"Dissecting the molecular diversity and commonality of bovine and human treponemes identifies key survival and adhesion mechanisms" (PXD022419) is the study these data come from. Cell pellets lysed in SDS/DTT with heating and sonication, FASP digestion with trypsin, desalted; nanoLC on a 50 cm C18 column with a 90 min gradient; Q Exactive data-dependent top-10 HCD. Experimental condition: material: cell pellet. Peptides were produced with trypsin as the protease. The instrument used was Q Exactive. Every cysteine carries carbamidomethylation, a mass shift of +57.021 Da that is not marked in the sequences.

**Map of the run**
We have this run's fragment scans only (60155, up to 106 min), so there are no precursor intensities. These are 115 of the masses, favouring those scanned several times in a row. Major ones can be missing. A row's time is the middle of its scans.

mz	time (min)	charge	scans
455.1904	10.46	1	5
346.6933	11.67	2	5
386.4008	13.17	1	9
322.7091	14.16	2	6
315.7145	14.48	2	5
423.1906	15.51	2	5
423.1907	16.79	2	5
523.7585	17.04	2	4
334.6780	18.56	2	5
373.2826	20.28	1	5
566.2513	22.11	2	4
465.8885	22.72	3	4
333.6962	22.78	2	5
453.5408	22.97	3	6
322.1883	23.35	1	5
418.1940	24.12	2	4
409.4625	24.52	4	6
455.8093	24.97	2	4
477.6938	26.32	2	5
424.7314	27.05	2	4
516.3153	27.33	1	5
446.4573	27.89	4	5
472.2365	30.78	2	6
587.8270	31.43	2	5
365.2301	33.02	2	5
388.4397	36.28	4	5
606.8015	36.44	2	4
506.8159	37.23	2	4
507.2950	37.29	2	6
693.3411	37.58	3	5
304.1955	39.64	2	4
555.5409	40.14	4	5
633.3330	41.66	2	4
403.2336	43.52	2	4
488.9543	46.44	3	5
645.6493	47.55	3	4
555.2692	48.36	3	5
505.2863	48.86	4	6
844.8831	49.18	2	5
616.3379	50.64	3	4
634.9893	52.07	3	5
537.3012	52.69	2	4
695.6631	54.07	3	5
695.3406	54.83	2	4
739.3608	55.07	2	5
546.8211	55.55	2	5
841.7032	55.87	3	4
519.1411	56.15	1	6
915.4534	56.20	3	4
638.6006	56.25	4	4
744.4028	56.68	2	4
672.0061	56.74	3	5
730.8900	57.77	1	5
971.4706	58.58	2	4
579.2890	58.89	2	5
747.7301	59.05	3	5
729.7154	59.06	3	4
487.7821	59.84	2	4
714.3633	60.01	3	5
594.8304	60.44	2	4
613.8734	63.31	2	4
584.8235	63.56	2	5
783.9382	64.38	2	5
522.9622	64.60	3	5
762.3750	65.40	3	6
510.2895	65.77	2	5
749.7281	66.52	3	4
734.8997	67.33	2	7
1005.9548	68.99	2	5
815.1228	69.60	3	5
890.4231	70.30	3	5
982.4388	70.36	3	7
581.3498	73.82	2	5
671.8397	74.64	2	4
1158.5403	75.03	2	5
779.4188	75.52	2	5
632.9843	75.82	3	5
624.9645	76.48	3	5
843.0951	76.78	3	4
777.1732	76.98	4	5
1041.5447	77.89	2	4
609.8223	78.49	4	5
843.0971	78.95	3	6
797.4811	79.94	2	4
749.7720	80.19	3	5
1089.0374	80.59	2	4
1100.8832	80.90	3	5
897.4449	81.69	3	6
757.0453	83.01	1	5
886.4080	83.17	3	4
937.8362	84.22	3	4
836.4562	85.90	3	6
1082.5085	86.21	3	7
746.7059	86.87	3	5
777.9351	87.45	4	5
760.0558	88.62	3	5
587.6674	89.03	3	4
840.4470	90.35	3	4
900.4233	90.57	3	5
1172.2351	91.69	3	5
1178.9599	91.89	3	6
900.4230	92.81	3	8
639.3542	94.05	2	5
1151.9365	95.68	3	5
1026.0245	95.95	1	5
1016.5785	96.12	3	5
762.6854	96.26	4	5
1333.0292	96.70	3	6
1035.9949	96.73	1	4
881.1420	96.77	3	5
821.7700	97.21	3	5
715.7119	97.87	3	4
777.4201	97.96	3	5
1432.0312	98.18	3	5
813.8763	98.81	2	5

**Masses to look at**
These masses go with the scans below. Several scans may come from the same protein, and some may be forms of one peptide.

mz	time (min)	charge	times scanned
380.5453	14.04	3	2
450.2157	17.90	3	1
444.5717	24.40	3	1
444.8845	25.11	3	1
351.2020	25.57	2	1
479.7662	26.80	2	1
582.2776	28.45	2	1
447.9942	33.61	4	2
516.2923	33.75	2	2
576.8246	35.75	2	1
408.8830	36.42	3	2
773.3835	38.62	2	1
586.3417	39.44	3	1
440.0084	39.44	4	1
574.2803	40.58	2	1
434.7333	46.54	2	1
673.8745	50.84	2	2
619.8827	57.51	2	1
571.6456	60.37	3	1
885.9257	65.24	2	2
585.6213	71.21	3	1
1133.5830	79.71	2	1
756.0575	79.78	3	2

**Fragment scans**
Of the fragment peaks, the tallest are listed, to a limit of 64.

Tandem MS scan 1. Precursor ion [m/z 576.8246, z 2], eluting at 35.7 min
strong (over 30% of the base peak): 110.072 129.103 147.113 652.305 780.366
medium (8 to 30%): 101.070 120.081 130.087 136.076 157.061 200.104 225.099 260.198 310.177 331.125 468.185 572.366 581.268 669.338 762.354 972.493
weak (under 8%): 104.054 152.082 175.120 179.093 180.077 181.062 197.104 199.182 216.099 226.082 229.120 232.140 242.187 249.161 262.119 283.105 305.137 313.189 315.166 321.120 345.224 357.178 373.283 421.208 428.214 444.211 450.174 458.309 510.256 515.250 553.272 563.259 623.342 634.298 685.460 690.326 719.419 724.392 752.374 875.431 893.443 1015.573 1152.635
Annotation:
m/z 101.070: immonium Q
m/z 110.072: immonium H
m/z 129.103: y1-H2O
m/z 130.087: y1-NH3
m/z 147.113: y1
m/z 197.104: a2
m/z 200.104: internal AQ
m/z 216.099: internal SQ
m/z 225.099: b2
m/z 229.120: internal DI
m/z 242.187: y2-H2O
m/z 260.198: y2
m/z 313.189: internal IAQ
m/z 331.125: internal SQD
m/z 357.178: internal QDI
m/z 373.283: y3
m/z 428.214: internal QDIA
m/z 444.211: internal SQDI
m/z 450.174: b4-H2O
m/z 468.185: b4
m/z 553.272: a5
m/z 563.259: b5-H2O
m/z 581.268: b5
m/z 634.298: b6-H2O
m/z 652.305: b6
m/z 685.460: y6
m/z 752.374: a7
m/z 762.354: b7-H2O
m/z 780.366: b7
m/z 875.431: b8-H2O
m/z 893.443: b8
m/z 1015.573: y9
m/z 1152.635: prec
Matches:
1. HSQDIAQILK (prob. 99%)

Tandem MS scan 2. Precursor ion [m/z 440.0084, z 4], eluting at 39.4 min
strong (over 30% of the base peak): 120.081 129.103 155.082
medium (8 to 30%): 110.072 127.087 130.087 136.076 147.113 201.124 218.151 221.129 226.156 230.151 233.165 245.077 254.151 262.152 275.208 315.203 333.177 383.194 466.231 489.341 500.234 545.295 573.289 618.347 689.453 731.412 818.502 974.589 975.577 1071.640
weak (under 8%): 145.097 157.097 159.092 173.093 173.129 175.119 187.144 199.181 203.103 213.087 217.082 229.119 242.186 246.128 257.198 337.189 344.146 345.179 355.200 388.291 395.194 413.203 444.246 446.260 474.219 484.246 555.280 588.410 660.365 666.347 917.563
Annotation:
m/z 129.103: y1-H2O
m/z 130.087: y1-NH3
m/z 147.113: y1
m/z 173.093: b3^2+
m/z 230.151: b2
m/z 254.151: internal PGV
m/z 257.198: y2-H2O
m/z 275.208: y2
m/z 344.146: internal DEV
m/z 345.179: b3
m/z 383.194: internal PGVE
m/z 388.291: y3
m/z 474.219: b4
m/z 489.341: y4
m/z 545.295: a5
m/z 555.280: b5-H2O
m/z 573.289: b5
m/z 588.410: y5
m/z 689.453: y6
m/z 818.502: y7
m/z 917.563: y8
m/z 974.589: y9
m/z 1071.640: y10
Matches:
1. TKDEVLPGVETVTLKK (prob. 99%)

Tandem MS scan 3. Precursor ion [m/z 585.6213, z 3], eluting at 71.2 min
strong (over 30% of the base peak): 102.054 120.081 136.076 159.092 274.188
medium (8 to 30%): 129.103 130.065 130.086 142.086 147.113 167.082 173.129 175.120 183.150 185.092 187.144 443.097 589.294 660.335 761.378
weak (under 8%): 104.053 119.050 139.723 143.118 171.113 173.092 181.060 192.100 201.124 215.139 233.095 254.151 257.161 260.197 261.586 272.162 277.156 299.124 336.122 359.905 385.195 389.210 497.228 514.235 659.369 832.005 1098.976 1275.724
Annotation:
m/z 102.054: a1
m/z 104.053: immonium M
m/z 136.076: immonium Y
m/z 143.118: internal GL-CO
m/z 159.092: immonium W
m/z 171.113: internal GL
m/z 173.092: internal TA
m/z 175.120: y1
m/z 187.144: internal LT-CO
m/z 215.139: internal LT
m/z 233.095: a2
m/z 254.151: internal GLT-H2O
m/z 257.161: y2-NH3
m/z 272.162: internal GLT
m/z 274.188: y2
m/z 389.210: y3
m/z 514.235: b5-H2O
m/z 589.294: y5
m/z 660.335: y6
m/z 761.378: y7
Matches:
1. EMGLTIWYTAAEDVR (prob. 90%)

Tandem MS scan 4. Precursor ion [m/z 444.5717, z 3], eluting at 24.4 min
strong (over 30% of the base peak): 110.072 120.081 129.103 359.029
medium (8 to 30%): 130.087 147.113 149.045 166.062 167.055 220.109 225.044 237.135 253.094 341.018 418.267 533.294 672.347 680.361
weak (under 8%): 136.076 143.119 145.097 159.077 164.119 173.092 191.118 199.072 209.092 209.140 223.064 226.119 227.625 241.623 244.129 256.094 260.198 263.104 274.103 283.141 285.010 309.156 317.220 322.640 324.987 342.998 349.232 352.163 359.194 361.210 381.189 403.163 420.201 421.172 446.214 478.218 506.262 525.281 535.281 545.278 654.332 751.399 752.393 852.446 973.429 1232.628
Annotation:
m/z 110.072: immonium H
m/z 120.081: immonium F
m/z 129.103: y1-H2O
m/z 130.087: y1-NH3
m/z 147.113: y1
m/z 209.140: a2
m/z 237.135: b2
m/z 256.094: internal DTG-H2O
m/z 260.198: y2
m/z 274.103: internal DTG
m/z 317.220: y3
m/z 352.163: b3
m/z 381.189: internal HDK
m/z 418.267: y4
m/z 421.172: internal FDTG
m/z 533.294: y5
m/z 680.361: y6
m/z 751.399: y7
m/z 852.446: y8
m/z 1232.628: y11
Matches:
1. VHDKTAFDTGIK (prob. 99%)

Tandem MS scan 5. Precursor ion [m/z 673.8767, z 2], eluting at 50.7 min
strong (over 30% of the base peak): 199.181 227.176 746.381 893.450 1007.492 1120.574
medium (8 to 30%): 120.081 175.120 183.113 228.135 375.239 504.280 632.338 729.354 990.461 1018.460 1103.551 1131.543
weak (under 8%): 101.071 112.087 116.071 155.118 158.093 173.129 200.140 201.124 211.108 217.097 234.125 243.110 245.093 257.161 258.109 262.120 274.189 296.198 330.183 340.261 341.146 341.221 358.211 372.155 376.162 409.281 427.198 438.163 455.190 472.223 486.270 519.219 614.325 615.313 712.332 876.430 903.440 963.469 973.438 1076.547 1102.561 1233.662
Annotation:
m/z 101.071: immonium Q
m/z 112.087: immonium R-NH3
m/z 120.081: immonium F
m/z 158.093: y1-NH3
m/z 173.129: internal TV-CO
m/z 175.120: y1
m/z 183.113: internal TV-H2O
m/z 199.181: a2
m/z 200.140: internal LN-CO
m/z 201.124: internal TV
m/z 227.176: b2
m/z 228.135: internal LN
m/z 234.125: internal NF-CO
m/z 243.110: internal NQ
m/z 257.161: y2-NH3
m/z 258.109: internal QE
m/z 262.120: internal NF
m/z 274.189: y2
m/z 340.261: b3
m/z 341.221: internal ILN
m/z 358.211: y3-NH3
m/z 372.155: internal NQE
m/z 375.239: y3
m/z 376.162: internal NFN
m/z 486.270: y4-H2O
m/z 504.280: y4
m/z 519.219: internal FNQE
m/z 614.325: y5-H2O
m/z 615.313: y5-NH3
m/z 632.338: y5
m/z 729.354: y6-NH3
m/z 746.381: y6
m/z 876.430: y7-NH3
m/z 893.450: y7
m/z 990.461: y8-NH3
m/z 1007.492: y8
m/z 1102.561: y9-H2O
m/z 1103.551: y9-NH3
m/z 1120.574: y9
m/z 1233.662: y10
Matches:
1. IILNFNQETVR (prob. 99%)

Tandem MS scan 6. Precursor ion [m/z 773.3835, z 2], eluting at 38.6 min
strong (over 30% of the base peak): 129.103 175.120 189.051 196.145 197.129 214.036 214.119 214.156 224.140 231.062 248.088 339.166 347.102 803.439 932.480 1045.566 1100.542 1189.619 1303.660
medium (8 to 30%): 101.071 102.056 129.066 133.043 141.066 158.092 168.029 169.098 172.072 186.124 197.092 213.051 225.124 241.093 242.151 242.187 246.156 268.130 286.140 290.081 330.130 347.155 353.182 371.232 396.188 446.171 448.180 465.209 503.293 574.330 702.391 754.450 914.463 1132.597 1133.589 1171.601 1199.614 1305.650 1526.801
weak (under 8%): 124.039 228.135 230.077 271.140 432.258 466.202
Annotation:
m/z 101.071: immonium Q
m/z 102.056: immonium E
m/z 133.043: immonium C(cam)
m/z 230.077: y2-H2O
m/z 231.062: y2-NH3
m/z 242.187: b2
m/z 248.088: y2
m/z 330.130: y3-NH3
m/z 347.155: y3
m/z 371.232: b3
m/z 754.450: b7
m/z 1100.542: b10
m/z 1199.614: b11
Matches:
1. IKELQAACEGVVND (prob. 99%)
Further peaks fit a co-eluting peptide: QLNGSIETQAASVAR/2 at m/z 772.91, with y1 175.120, b2 242.151, y2 246.156, y4 432.258, y5 503.293, y6 574.330, y7 702.391, y8 803.439, y9 932.480, y10 1045.566, y11 1132.597, y12 1189.619, y13 1303.660

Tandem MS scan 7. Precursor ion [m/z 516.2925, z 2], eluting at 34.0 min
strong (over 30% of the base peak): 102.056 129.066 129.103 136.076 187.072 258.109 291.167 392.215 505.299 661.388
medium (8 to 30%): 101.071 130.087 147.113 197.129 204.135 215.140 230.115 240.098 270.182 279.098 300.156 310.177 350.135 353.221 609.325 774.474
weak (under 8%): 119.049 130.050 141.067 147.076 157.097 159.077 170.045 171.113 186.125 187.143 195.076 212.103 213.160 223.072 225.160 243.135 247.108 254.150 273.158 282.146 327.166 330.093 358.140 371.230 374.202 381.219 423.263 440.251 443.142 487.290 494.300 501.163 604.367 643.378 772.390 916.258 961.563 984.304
Annotation:
m/z 101.071: a2
m/z 102.056: immonium E
m/z 129.066: b2
m/z 129.103: y1-H2O
m/z 130.087: y1-NH3
m/z 147.113: y1
m/z 157.097: internal GV
m/z 159.077: internal GE-CO
m/z 171.113: internal IG
m/z 186.125: y2-H2O
m/z 187.072: internal GE
m/z 187.143: internal IT-CO
m/z 197.129: internal IT-H2O
m/z 204.135: y2
m/z 213.160: internal VI
m/z 215.140: internal IT
m/z 230.115: a3
m/z 240.098: b3-H2O
m/z 243.135: internal EI
m/z 258.109: b3
m/z 270.182: internal IGV
m/z 273.158: y3-H2O
m/z 282.146: internal GEI-H2O
m/z 291.167: y3
m/z 300.156: internal GEI
m/z 371.230: internal GVIT
m/z 374.202: y4-H2O
m/z 392.215: y4
m/z 487.290: y5-H2O
m/z 505.299: y5
m/z 604.367: y6
m/z 643.378: y7-H2O
m/z 661.388: y7
m/z 774.474: y8
Matches:
1. AGEIGVITSGK (prob. 99%)
Further peaks fit a co-eluting peptide: EQYDAIYK/2 at m/z 515.25, with y2 310.177, y3 423.263, y4 494.300, y5 609.325, y6 772.390

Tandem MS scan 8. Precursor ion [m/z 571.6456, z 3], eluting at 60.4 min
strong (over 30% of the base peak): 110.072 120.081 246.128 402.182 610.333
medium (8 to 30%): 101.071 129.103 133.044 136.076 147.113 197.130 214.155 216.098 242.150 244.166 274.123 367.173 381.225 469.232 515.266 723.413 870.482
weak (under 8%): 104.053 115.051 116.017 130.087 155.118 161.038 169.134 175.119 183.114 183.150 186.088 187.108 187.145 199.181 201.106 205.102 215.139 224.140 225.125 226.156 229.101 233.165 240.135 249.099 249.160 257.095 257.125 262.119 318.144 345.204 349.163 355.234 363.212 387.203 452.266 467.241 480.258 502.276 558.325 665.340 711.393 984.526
Annotation:
m/z 101.071: immonium Q
m/z 110.072: immonium H
m/z 120.081: immonium F
m/z 129.103: y1-H2O
m/z 130.087: y1-NH3
m/z 133.044: a1
m/z 147.113: y1
m/z 187.145: internal LT-CO
m/z 197.130: internal LT-H2O
m/z 214.155: internal LQ-CO
m/z 215.139: internal LT
m/z 216.098: internal TN
m/z 226.156: y2-H2O
m/z 242.150: internal LQ
m/z 244.166: y2
m/z 246.128: a2
m/z 262.119: internal NF
m/z 274.123: b2
m/z 349.163: internal TQH-H2O
m/z 355.234: internal LQL
m/z 363.212: y3-H2O
m/z 367.173: internal TQH
m/z 381.225: y3
m/z 402.182: b3
m/z 480.258: internal ITQH
m/z 515.266: b4
m/z 610.333: y5
m/z 711.393: b6-H2O
m/z 723.413: y6
m/z 870.482: y7
m/z 984.526: y8
Matches:
1. CLQLLTNFITQHPK (prob. 99%)

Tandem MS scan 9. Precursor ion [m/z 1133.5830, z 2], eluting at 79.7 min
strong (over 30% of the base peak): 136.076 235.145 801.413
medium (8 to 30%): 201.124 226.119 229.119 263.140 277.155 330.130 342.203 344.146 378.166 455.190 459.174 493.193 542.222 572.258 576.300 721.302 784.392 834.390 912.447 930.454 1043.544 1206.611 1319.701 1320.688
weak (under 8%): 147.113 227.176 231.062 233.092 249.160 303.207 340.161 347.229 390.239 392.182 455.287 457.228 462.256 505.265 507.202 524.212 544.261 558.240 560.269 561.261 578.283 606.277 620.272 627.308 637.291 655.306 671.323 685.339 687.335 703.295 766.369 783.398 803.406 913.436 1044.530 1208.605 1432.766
Annotation:
m/z 136.076: immonium Y
m/z 147.113: y1
m/z 201.124: internal SI
m/z 226.119: internal PQ
m/z 227.176: internal II
m/z 229.119: internal DI
m/z 231.062: internal DD
m/z 235.145: a2
m/z 249.160: internal LY-CO
m/z 263.140: b2
m/z 277.155: internal LY
m/z 330.130: internal VDD
m/z 340.161: internal PQN
m/z 342.203: internal IDI
m/z 344.146: internal DDI
m/z 347.229: y3
m/z 378.166: b3
m/z 390.239: internal ILY
m/z 455.190: internal PQND
m/z 455.287: internal IDII
m/z 457.228: internal DIDI
m/z 459.174: internal DDID
m/z 462.256: y4
m/z 493.193: b4
m/z 542.222: internal PQNDS
m/z 576.300: y5
m/z 578.283: a5
m/z 606.277: b5
m/z 655.306: internal PQNDSI
m/z 687.335: y6-NH3
m/z 703.295: b6-H2O
m/z 721.302: b6
m/z 783.398: y7-H2O
m/z 784.392: y7-NH3
m/z 801.413: y7
m/z 834.390: b7
m/z 912.447: y8-H2O
m/z 913.436: y8-NH3
m/z 930.454: y8
m/z 1043.544: y9
m/z 1206.611: y10
m/z 1432.766: y12
Matches:
1. YVDDIDIILYLEPQNDSIK (prob. 99%)

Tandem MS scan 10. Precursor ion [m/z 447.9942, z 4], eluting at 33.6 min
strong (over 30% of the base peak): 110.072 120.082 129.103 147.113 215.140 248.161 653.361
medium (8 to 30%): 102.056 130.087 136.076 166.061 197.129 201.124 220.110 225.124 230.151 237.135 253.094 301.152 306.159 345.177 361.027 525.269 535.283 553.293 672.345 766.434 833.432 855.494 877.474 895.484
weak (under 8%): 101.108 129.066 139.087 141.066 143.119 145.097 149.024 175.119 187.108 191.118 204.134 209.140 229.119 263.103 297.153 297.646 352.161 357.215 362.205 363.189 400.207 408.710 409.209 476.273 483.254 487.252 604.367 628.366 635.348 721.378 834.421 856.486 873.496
Against scan 4, this peptide measures about 457.25 Da heavier. Shared peaks include that scan's b2, b3 and y1.
Annotation:
m/z 101.108: immonium K
m/z 110.072: immonium H
m/z 120.082: immonium F
m/z 129.103: y1-H2O
m/z 130.087: y1-NH3
m/z 147.113: y1
m/z 209.140: a2
m/z 230.151: y2-H2O
m/z 237.135: b2
m/z 248.161: y2
m/z 345.177: y3-H2O
m/z 352.161: b3
m/z 357.215: internal KLD
m/z 363.189: y3
m/z 400.207: b7^2+
m/z 476.273: y4
m/z 604.367: y5
Matches:
1. VHDKTAFDTGIKLDTK (prob. 99%)

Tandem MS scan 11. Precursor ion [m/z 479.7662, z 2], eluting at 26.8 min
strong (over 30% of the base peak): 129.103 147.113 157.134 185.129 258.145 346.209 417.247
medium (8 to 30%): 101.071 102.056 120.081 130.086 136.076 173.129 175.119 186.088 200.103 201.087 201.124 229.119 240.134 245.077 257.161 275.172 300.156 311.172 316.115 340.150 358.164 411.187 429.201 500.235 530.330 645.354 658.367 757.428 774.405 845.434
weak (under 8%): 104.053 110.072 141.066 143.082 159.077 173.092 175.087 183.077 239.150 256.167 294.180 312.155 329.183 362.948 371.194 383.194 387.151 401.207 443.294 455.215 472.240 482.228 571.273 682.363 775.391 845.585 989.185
Annotation:
m/z 101.071: immonium Q
m/z 102.056: immonium E
m/z 129.103: y1-H2O
m/z 130.086: y1-NH3
m/z 143.082: internal AA
m/z 147.113: y1
m/z 157.134: a2
m/z 173.092: internal AE-CO
m/z 183.077: internal AE-H2O
m/z 185.129: b2
m/z 200.103: internal AQ
m/z 201.087: internal AE
m/z 201.124: internal DL-CO
m/z 229.119: internal DL
m/z 245.077: internal ED
m/z 256.167: internal LAA
m/z 257.161: y2-H2O
m/z 258.145: y2-NH3
m/z 275.172: y2
m/z 300.156: internal DLA
m/z 316.115: internal AED
m/z 329.183: y3-NH3
m/z 340.150: internal EDL-H2O
m/z 346.209: y3
m/z 358.164: internal EDL
m/z 371.194: internal DLAA
m/z 401.207: a4
m/z 411.187: b4-H2O
m/z 417.247: y4
m/z 429.201: b4
m/z 530.330: y5
m/z 645.354: y6
m/z 774.405: y7
m/z 845.434: y8
Matches:
1. LAEDLAAQK (prob. 99%)

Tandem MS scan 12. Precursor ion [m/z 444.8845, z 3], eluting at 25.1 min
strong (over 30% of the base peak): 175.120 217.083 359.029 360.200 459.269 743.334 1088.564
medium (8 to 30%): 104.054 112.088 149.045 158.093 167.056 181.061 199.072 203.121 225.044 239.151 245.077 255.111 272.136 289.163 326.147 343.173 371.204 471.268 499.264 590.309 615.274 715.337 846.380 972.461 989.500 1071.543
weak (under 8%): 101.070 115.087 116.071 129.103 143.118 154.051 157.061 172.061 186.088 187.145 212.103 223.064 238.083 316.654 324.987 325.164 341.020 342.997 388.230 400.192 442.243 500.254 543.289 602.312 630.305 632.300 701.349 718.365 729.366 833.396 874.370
Annotation:
m/z 101.070: immonium Q
m/z 104.054: immonium M
m/z 112.088: immonium R-NH3
m/z 158.093: y1-NH3
m/z 175.120: y1
m/z 186.088: internal AN
m/z 217.083: a2
m/z 245.077: b2
m/z 272.136: y2-NH3
m/z 289.163: y2
m/z 343.173: y3-NH3
m/z 360.200: y3
m/z 371.204: internal VRD
m/z 400.192: internal RDQ
m/z 442.243: y4-NH3
m/z 459.269: y4
m/z 499.264: internal VRDQ
m/z 590.309: y5
m/z 615.274: b5
m/z 701.349: y6-NH3
m/z 715.337: a6
m/z 718.365: y6
m/z 743.334: b6
m/z 833.396: y7
m/z 846.380: a7
m/z 874.370: b7
m/z 972.461: y8-NH3
m/z 989.500: y8
m/z 1071.543: y9-NH3
m/z 1088.564: y9
Matches:
1. DEVRDQMVANR (prob. 99%)

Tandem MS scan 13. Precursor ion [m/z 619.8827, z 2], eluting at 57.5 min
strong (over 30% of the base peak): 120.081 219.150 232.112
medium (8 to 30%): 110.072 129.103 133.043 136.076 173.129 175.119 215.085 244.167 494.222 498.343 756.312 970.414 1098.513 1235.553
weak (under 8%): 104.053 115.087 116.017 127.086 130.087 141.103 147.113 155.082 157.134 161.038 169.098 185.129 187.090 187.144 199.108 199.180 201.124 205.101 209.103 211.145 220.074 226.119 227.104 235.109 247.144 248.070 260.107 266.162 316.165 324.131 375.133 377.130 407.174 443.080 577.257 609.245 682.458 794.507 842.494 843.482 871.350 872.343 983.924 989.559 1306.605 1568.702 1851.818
Annotation:
m/z 104.053: immonium M
m/z 129.103: y1-H2O
m/z 130.087: y1-NH3
m/z 147.113: y1
m/z 157.134: a2
m/z 185.129: b2
m/z 244.167: y2
m/z 794.507: y8
Matches:
1. ALLM[Oxidation]AGPLLVPK (prob. 90%)
Further peaks fit a co-eluting peptide: FVCVDGPEFDAHKVDFDGMMR/4 at m/z 618.78, with y1 175.119, b2 247.144, b3 407.174, y4 494.222, y5 609.245, y6 756.312, y8 970.414, y9 1098.513, y11 1306.605, y13 1568.702, y16 1851.818

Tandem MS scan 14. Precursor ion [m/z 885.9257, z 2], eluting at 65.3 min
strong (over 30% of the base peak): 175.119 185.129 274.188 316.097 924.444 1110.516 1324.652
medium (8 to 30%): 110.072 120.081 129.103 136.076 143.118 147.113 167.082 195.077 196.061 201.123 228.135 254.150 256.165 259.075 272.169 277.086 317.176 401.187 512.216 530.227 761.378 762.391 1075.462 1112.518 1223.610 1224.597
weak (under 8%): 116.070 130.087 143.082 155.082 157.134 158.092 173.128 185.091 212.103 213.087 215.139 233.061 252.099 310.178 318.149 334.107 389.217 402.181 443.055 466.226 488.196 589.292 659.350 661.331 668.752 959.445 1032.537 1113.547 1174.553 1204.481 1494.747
Against scan 3, the neutral mass is about 15.99 Da heavier. Recurring here: that scan's y1, y2, y3, y5 and y7.
Annotation:
m/z 136.076: immonium Y
m/z 143.082: internal AA
m/z 158.092: y1-NH3
m/z 175.119: y1
m/z 213.087: b2-CH4SO
m/z 215.139: internal LT
m/z 259.075: b2-H2O
m/z 274.188: y2
m/z 277.086: b2
m/z 316.097: b3-H2O
m/z 318.149: internal M[Oxidation]GL
m/z 334.107: b3
m/z 389.217: y3
m/z 530.227: b5-H2O
m/z 589.292: y5
m/z 661.331: b6
m/z 761.378: y7
m/z 924.444: y8
m/z 1110.516: y9
m/z 1223.610: y10
m/z 1324.652: y11
m/z 1494.747: y13
Matches:
1. EM[Oxidation]GLTIWYTAAEDVR (prob. 99%)

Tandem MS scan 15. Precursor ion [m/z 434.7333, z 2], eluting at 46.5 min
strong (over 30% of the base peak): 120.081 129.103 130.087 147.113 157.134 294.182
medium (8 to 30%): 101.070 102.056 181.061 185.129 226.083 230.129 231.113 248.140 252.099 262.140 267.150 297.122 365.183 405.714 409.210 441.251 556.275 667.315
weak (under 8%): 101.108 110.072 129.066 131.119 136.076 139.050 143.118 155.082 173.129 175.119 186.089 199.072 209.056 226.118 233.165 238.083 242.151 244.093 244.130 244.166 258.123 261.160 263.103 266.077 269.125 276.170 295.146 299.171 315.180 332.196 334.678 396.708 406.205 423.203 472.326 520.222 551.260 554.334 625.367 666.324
Annotation:
m/z 101.070: immonium Q
m/z 101.108: immonium K
m/z 120.081: immonium F
m/z 129.103: y1-H2O
m/z 130.087: y1-NH3
m/z 147.113: y1
m/z 157.134: a2
m/z 185.129: b2
m/z 242.151: internal LQ
m/z 244.130: y2-H2O
m/z 262.140: y2
m/z 263.103: internal FD
m/z 267.150: internal FF-CO
m/z 295.146: internal FF
m/z 409.210: y3
m/z 423.203: internal QFF
m/z 556.275: y4
m/z 666.324: y5-H2O
m/z 667.315: y5-NH3
Matches:
1. ALQFFDK (prob. 95%)

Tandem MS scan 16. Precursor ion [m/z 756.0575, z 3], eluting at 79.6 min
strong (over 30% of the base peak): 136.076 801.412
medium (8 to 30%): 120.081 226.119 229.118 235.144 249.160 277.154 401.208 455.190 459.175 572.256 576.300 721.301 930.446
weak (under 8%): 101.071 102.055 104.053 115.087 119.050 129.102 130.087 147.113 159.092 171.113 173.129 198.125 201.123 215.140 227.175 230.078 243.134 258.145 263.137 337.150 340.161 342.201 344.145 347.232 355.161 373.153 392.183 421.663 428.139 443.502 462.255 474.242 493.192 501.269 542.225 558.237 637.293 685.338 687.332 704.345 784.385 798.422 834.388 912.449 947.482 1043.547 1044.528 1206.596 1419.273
The same neutral mass as scan 9, in a different charge state and at about the same time. Recurring here: scan 9's y1, y3, y4, y5, y7, y8, y9 and y10.
Annotation:
m/z 101.071: immonium Q
m/z 102.055: immonium E
m/z 129.102: y1-H2O
m/z 130.087: y1-NH3
m/z 136.076: immonium Y
m/z 147.113: y1
m/z 173.129: internal SI-CO
m/z 198.125: internal PQ-CO
m/z 201.123: internal SI
m/z 215.140: internal LE-CO
m/z 226.119: internal PQ
m/z 227.175: internal II
m/z 229.118: internal DI
m/z 230.078: internal ND
m/z 235.144: a2
m/z 243.134: internal LE
m/z 249.160: internal LY-CO
m/z 263.137: b2
m/z 277.154: internal LY
m/z 337.150: internal EPQ-H2O
m/z 340.161: internal PQN
m/z 342.201: internal IDI
m/z 344.145: internal DDI
m/z 347.232: y3
m/z 355.161: internal EPQ
m/z 401.208: y7^2+
m/z 455.190: internal PQND
m/z 459.175: internal DDID
m/z 462.255: y4
m/z 493.192: b4
m/z 576.300: y5
m/z 687.332: y6-NH3
m/z 704.345: y6
m/z 721.301: b6
m/z 784.385: y7-NH3
m/z 801.412: y7
m/z 834.388: b7
m/z 912.449: y8-H2O
m/z 930.446: y8
m/z 947.482: b8
m/z 1043.547: y9
m/z 1206.596: y10
Matches:
1. YVDDIDIILYLEPQNDSIK (prob. 99%)

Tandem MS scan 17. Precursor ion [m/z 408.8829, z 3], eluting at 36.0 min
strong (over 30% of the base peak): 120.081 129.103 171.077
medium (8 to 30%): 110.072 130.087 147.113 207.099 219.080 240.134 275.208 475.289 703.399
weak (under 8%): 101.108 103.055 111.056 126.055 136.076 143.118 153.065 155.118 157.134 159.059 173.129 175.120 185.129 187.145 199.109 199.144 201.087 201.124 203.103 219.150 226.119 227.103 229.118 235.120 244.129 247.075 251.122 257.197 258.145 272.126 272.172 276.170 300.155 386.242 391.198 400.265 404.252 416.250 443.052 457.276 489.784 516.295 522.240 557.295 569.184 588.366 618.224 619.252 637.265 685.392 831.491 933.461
Annotation:
m/z 101.108: immonium K
m/z 120.081: immonium F
m/z 129.103: y1-H2O
m/z 130.087: y1-NH3
m/z 147.113: y1
m/z 219.080: a2
m/z 247.075: b2
m/z 257.197: y2-H2O
m/z 275.208: y2
m/z 300.155: internal DLA
m/z 386.242: y3-H2O
m/z 391.198: internal FKD
m/z 404.252: y3
m/z 416.250: y7^2+
m/z 457.276: y4-H2O
m/z 475.289: y4
m/z 489.784: y8^2+
m/z 522.240: b4
m/z 588.366: y5
m/z 619.252: b5-H2O
m/z 637.265: b5
m/z 685.392: y6-H2O
m/z 703.399: y6
m/z 831.491: y7
Matches:
1. DMFKDLAEKK (prob. 99%)

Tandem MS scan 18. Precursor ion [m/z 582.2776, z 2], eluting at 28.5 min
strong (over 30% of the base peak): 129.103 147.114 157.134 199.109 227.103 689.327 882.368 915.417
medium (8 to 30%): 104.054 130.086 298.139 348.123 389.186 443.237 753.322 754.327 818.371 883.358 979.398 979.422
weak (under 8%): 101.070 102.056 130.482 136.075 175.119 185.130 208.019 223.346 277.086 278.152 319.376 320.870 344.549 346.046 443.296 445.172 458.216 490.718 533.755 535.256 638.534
Annotation:
m/z 101.070: immonium Q
m/z 102.056: immonium E
m/z 104.054: immonium M
m/z 129.103: y1-H2O
m/z 130.086: y1-NH3
m/z 147.114: y1
m/z 157.134: a2
m/z 185.130: b2
m/z 278.152: y2
m/z 298.139: internal PEA
m/z 348.123: internal EAM[Oxidation]
m/z 389.186: y3-NH3
m/z 445.172: internal PEAM[Oxidation]
m/z 535.256: y4
m/z 689.327: y6-CH4SO
m/z 753.322: y6
m/z 818.371: y7-CH4SO
m/z 882.368: y7
m/z 915.417: y8-CH4SO
m/z 979.422: y8
Matches:
1. ALPEAM[Oxidation]EQMK (prob. 99%)

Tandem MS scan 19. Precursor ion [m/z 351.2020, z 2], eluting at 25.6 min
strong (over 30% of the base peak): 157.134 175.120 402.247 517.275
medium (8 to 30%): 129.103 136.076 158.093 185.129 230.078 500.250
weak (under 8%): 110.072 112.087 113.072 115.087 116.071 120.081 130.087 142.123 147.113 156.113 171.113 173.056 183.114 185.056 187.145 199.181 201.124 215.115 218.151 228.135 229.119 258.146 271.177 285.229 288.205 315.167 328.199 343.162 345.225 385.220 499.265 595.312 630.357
Annotation:
m/z 112.087: immonium R-NH3
m/z 157.134: a2
m/z 158.093: y1-NH3
m/z 171.113: internal GL
m/z 173.056: internal DG
m/z 175.120: y1
m/z 185.129: b2
m/z 201.124: internal LD-CO
m/z 228.135: internal GGL
m/z 229.119: internal LD
m/z 230.078: internal DGG
m/z 271.177: y2-NH3
m/z 288.205: y2
m/z 328.199: y3-NH3
m/z 343.162: internal LDGG
m/z 345.225: y3
m/z 385.220: y4-NH3
m/z 402.247: y4
m/z 499.265: y5-H2O
m/z 500.250: y5-NH3
m/z 517.275: y5
m/z 630.357: y6
Matches:
1. ALDGGLR (prob. 99%)

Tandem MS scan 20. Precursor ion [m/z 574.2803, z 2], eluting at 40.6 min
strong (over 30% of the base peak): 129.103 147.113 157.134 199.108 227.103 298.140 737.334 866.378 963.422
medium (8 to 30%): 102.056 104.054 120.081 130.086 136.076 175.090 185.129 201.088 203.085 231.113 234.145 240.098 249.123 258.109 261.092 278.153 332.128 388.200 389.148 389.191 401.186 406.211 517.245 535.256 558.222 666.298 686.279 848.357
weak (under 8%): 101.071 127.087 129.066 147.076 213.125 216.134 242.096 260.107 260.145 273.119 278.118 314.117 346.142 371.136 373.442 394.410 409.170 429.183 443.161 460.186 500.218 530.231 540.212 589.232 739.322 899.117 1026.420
Compared with scan 18, the neutral mass is about 15.99 Da lighter. Recurring here: scan 18's b2, y1, y2 and y4. Moved by the same mass: that scan's y6 to 737.334, y7 to 866.378, y8 to 963.422.
Annotation:
m/z 101.071: immonium Q
m/z 102.056: immonium E
m/z 104.054: immonium M
m/z 129.103: y1-H2O
m/z 130.086: y1-NH3
m/z 147.113: y1
m/z 157.134: a2
m/z 175.090: internal AM-CO
m/z 185.129: b2
m/z 199.108: internal PE-CO
m/z 201.088: internal EA
m/z 203.085: internal AM
m/z 227.103: internal PE
m/z 240.098: internal EQ-H2O
m/z 258.109: internal EQ
m/z 260.107: internal QM
m/z 260.145: y2-H2O
m/z 261.092: internal ME
m/z 278.153: y2
m/z 298.140: internal PEA
m/z 314.117: internal EAM-H2O
m/z 332.128: internal EAM
m/z 371.136: internal MEQ-H2O
m/z 388.200: y3-H2O
m/z 389.148: internal MEQ
m/z 389.191: y3-NH3
m/z 406.211: y3
m/z 429.183: internal PEAM
m/z 460.186: internal AMEQ
m/z 517.245: y4-H2O
m/z 535.256: y4
m/z 558.222: internal PEAME
m/z 666.298: y5
m/z 686.279: internal PEAMEQ
m/z 737.334: y6
m/z 848.357: y7-H2O
m/z 866.378: y7
m/z 963.422: y8
Matches:
1. ALPEAMEQMK (prob. 99%)

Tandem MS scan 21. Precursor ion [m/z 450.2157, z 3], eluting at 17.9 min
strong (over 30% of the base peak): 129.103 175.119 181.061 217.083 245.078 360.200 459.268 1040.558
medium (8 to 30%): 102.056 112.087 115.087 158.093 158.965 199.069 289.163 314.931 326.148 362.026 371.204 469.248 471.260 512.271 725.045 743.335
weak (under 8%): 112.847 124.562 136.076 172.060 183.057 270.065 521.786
Against scan 12, the neutral mass is about 15.99 Da heavier. Recurring here: that scan's b2, b6, y1, y2, y3 and y4.
Annotation:
m/z 102.056: immonium E
m/z 112.087: immonium R-NH3
m/z 158.093: y1-NH3
m/z 175.119: y1
m/z 217.083: a2
m/z 245.078: b2
m/z 289.163: y2
m/z 360.200: y3
m/z 371.204: internal VRD
m/z 459.268: y4
m/z 743.335: b6
m/z 1040.558: y9-CH4SO
Matches:
1. DEVRDQM[Oxidation]VANR (prob. 99%)

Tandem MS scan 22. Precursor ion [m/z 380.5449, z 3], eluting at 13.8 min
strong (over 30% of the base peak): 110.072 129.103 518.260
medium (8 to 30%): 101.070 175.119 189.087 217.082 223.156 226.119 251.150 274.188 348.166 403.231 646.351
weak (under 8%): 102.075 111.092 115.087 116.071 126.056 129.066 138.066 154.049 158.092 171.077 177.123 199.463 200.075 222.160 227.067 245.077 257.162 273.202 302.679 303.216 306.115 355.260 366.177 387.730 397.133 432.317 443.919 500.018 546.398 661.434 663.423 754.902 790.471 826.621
Annotation:
m/z 110.072: immonium H
m/z 158.092: y1-NH3
m/z 175.119: y1
m/z 217.082: internal DE-CO
m/z 223.156: a2
m/z 227.067: internal DE-H2O
m/z 245.077: internal DE
m/z 251.150: b2
m/z 257.162: y2-NH3
m/z 274.188: y2
m/z 302.679: b5-H2O^2+
m/z 348.166: b3-H2O
m/z 366.177: b3
m/z 387.730: y6^2+
m/z 403.231: y3
m/z 518.260: y4
m/z 646.351: y5
Matches:
1. HLDKKDEVR (prob. 99%)

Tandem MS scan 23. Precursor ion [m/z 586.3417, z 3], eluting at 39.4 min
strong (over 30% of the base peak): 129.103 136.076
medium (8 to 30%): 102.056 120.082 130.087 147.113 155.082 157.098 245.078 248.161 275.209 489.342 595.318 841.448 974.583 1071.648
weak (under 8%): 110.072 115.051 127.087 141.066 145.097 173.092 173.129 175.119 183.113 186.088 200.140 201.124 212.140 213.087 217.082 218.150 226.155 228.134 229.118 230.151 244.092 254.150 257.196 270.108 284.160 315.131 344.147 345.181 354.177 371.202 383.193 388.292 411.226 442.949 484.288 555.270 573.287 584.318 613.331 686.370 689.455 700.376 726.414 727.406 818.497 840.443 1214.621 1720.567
The same neutral mass as scan 2, in a different charge state and at about the same time. Shared peaks include that scan's y1, y2, y3, y4, y6, y7, y9 and y10.
Annotation:
m/z 102.056: immonium E
m/z 129.103: y1-H2O
m/z 130.087: y1-NH3
m/z 147.113: y1
m/z 173.092: b3^2+
m/z 212.140: b2-H2O
m/z 230.151: b2
m/z 254.150: internal PGV
m/z 257.196: y2-H2O
m/z 275.209: y2
m/z 344.147: internal DEV
m/z 345.181: b3
m/z 383.193: internal PGVE
m/z 388.292: y3
m/z 489.342: y4
m/z 555.270: b5-H2O
m/z 573.287: b5
m/z 686.370: b6
m/z 689.455: y6
m/z 818.497: y7
m/z 840.443: b8
m/z 974.583: y9
m/z 1071.648: y10
Matches:
1. TKDEVLPGVETVTLKK (prob. 99%)

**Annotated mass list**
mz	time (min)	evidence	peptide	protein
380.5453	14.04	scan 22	HLDKKDEVR	Uncharacterized protein (A0A0B7GVI6)
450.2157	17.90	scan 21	DEVRDQM[Oxidation]VANR	Uncharacterized protein (A0A0B7GVI6)
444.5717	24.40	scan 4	VHDKTAFDTGIK	Uncharacterized protein (A0A0B7GVI6)
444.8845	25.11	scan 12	DEVRDQMVANR	Uncharacterized protein (A0A0B7GVI6)
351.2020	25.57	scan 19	ALDGGLR	Uncharacterized protein (A0A0B7GVI6)
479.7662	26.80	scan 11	LAEDLAAQK	Cyclic nucleotide-binding domain protein (A0A0B7H2L8)
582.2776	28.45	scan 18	ALPEAM[Oxidation]EQMK	Uncharacterized protein (A0A0B7GVI6)
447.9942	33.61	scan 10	VHDKTAFDTGIKLDTK	Uncharacterized protein (A0A0B7GVI6)
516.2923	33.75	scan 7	AGEIGVITSGK	Uncharacterized protein (A0A0B7GVI6)
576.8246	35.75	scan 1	HSQDIAQILK	Cyclic nucleotide-binding domain protein (A0A0B7H2L8)
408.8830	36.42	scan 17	DMFKDLAEKK	Uncharacterized protein (A0A0B7GVI6)
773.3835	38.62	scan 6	IKELQAACEGVVND	Cyclic nucleotide-binding domain protein (A0A0B7H2L8)
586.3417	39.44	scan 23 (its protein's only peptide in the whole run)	TKDEVLPGVETVTLKK	LapA family protein (A0A0B7GXU3) (rests on one peptide)
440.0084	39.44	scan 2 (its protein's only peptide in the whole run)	TKDEVLPGVETVTLKK	LapA family protein (A0A0B7GXU3) (rests on one peptide)
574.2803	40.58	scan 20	ALPEAMEQMK	Uncharacterized protein (A0A0B7GVI6)
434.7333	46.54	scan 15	ALQFFDK	Cyclic nucleotide-binding domain protein (A0A0B7H2L8)
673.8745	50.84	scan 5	IILNFNQETVR	Uncharacterized protein (A0A0B7GVI6)
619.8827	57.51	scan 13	ALLM[Oxidation]AGPLLVPK	Cyclic nucleotide-binding domain protein (A0A0B7H2L8)
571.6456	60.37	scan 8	CLQLLTNFITQHPK	Cyclic nucleotide-binding domain protein (A0A0B7H2L8)
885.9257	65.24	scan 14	EM[Oxidation]GLTIWYTAAEDVR	Uncharacterized protein (A0A0B7GVI6)
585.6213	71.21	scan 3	EMGLTIWYTAAEDVR	Uncharacterized protein (A0A0B7GVI6)
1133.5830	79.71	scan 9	YVDDIDIILYLEPQNDSIK	Uncharacterized protein (A0A0B7GVI6)
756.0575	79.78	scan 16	YVDDIDIILYLEPQNDSIK	Uncharacterized protein (A0A0B7GVI6)

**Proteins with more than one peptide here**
- Scans 1, 6, 8, 11, 13 and 15: 6 peptides of Cyclic nucleotide-binding domain protein (FUT82_12820, A0A0B7H2L8, Treponema phagedenis). These scans cover residues 162-171, 214-222, 263-276 and 300-332 of its 332 residues.
- Scans 3, 4, 5, 7, 9, 10, 12, 14, 16, 17, 18, 19, 20, 21 and 22: 11 peptides of Uncharacterized protein (FUT82_09835, A0A0B7GVI6, Treponema phagedenis). These scans cover residues 18-35, 75-111, 142-151, 156-170, 181-199 and 205-220 of its 227 residues.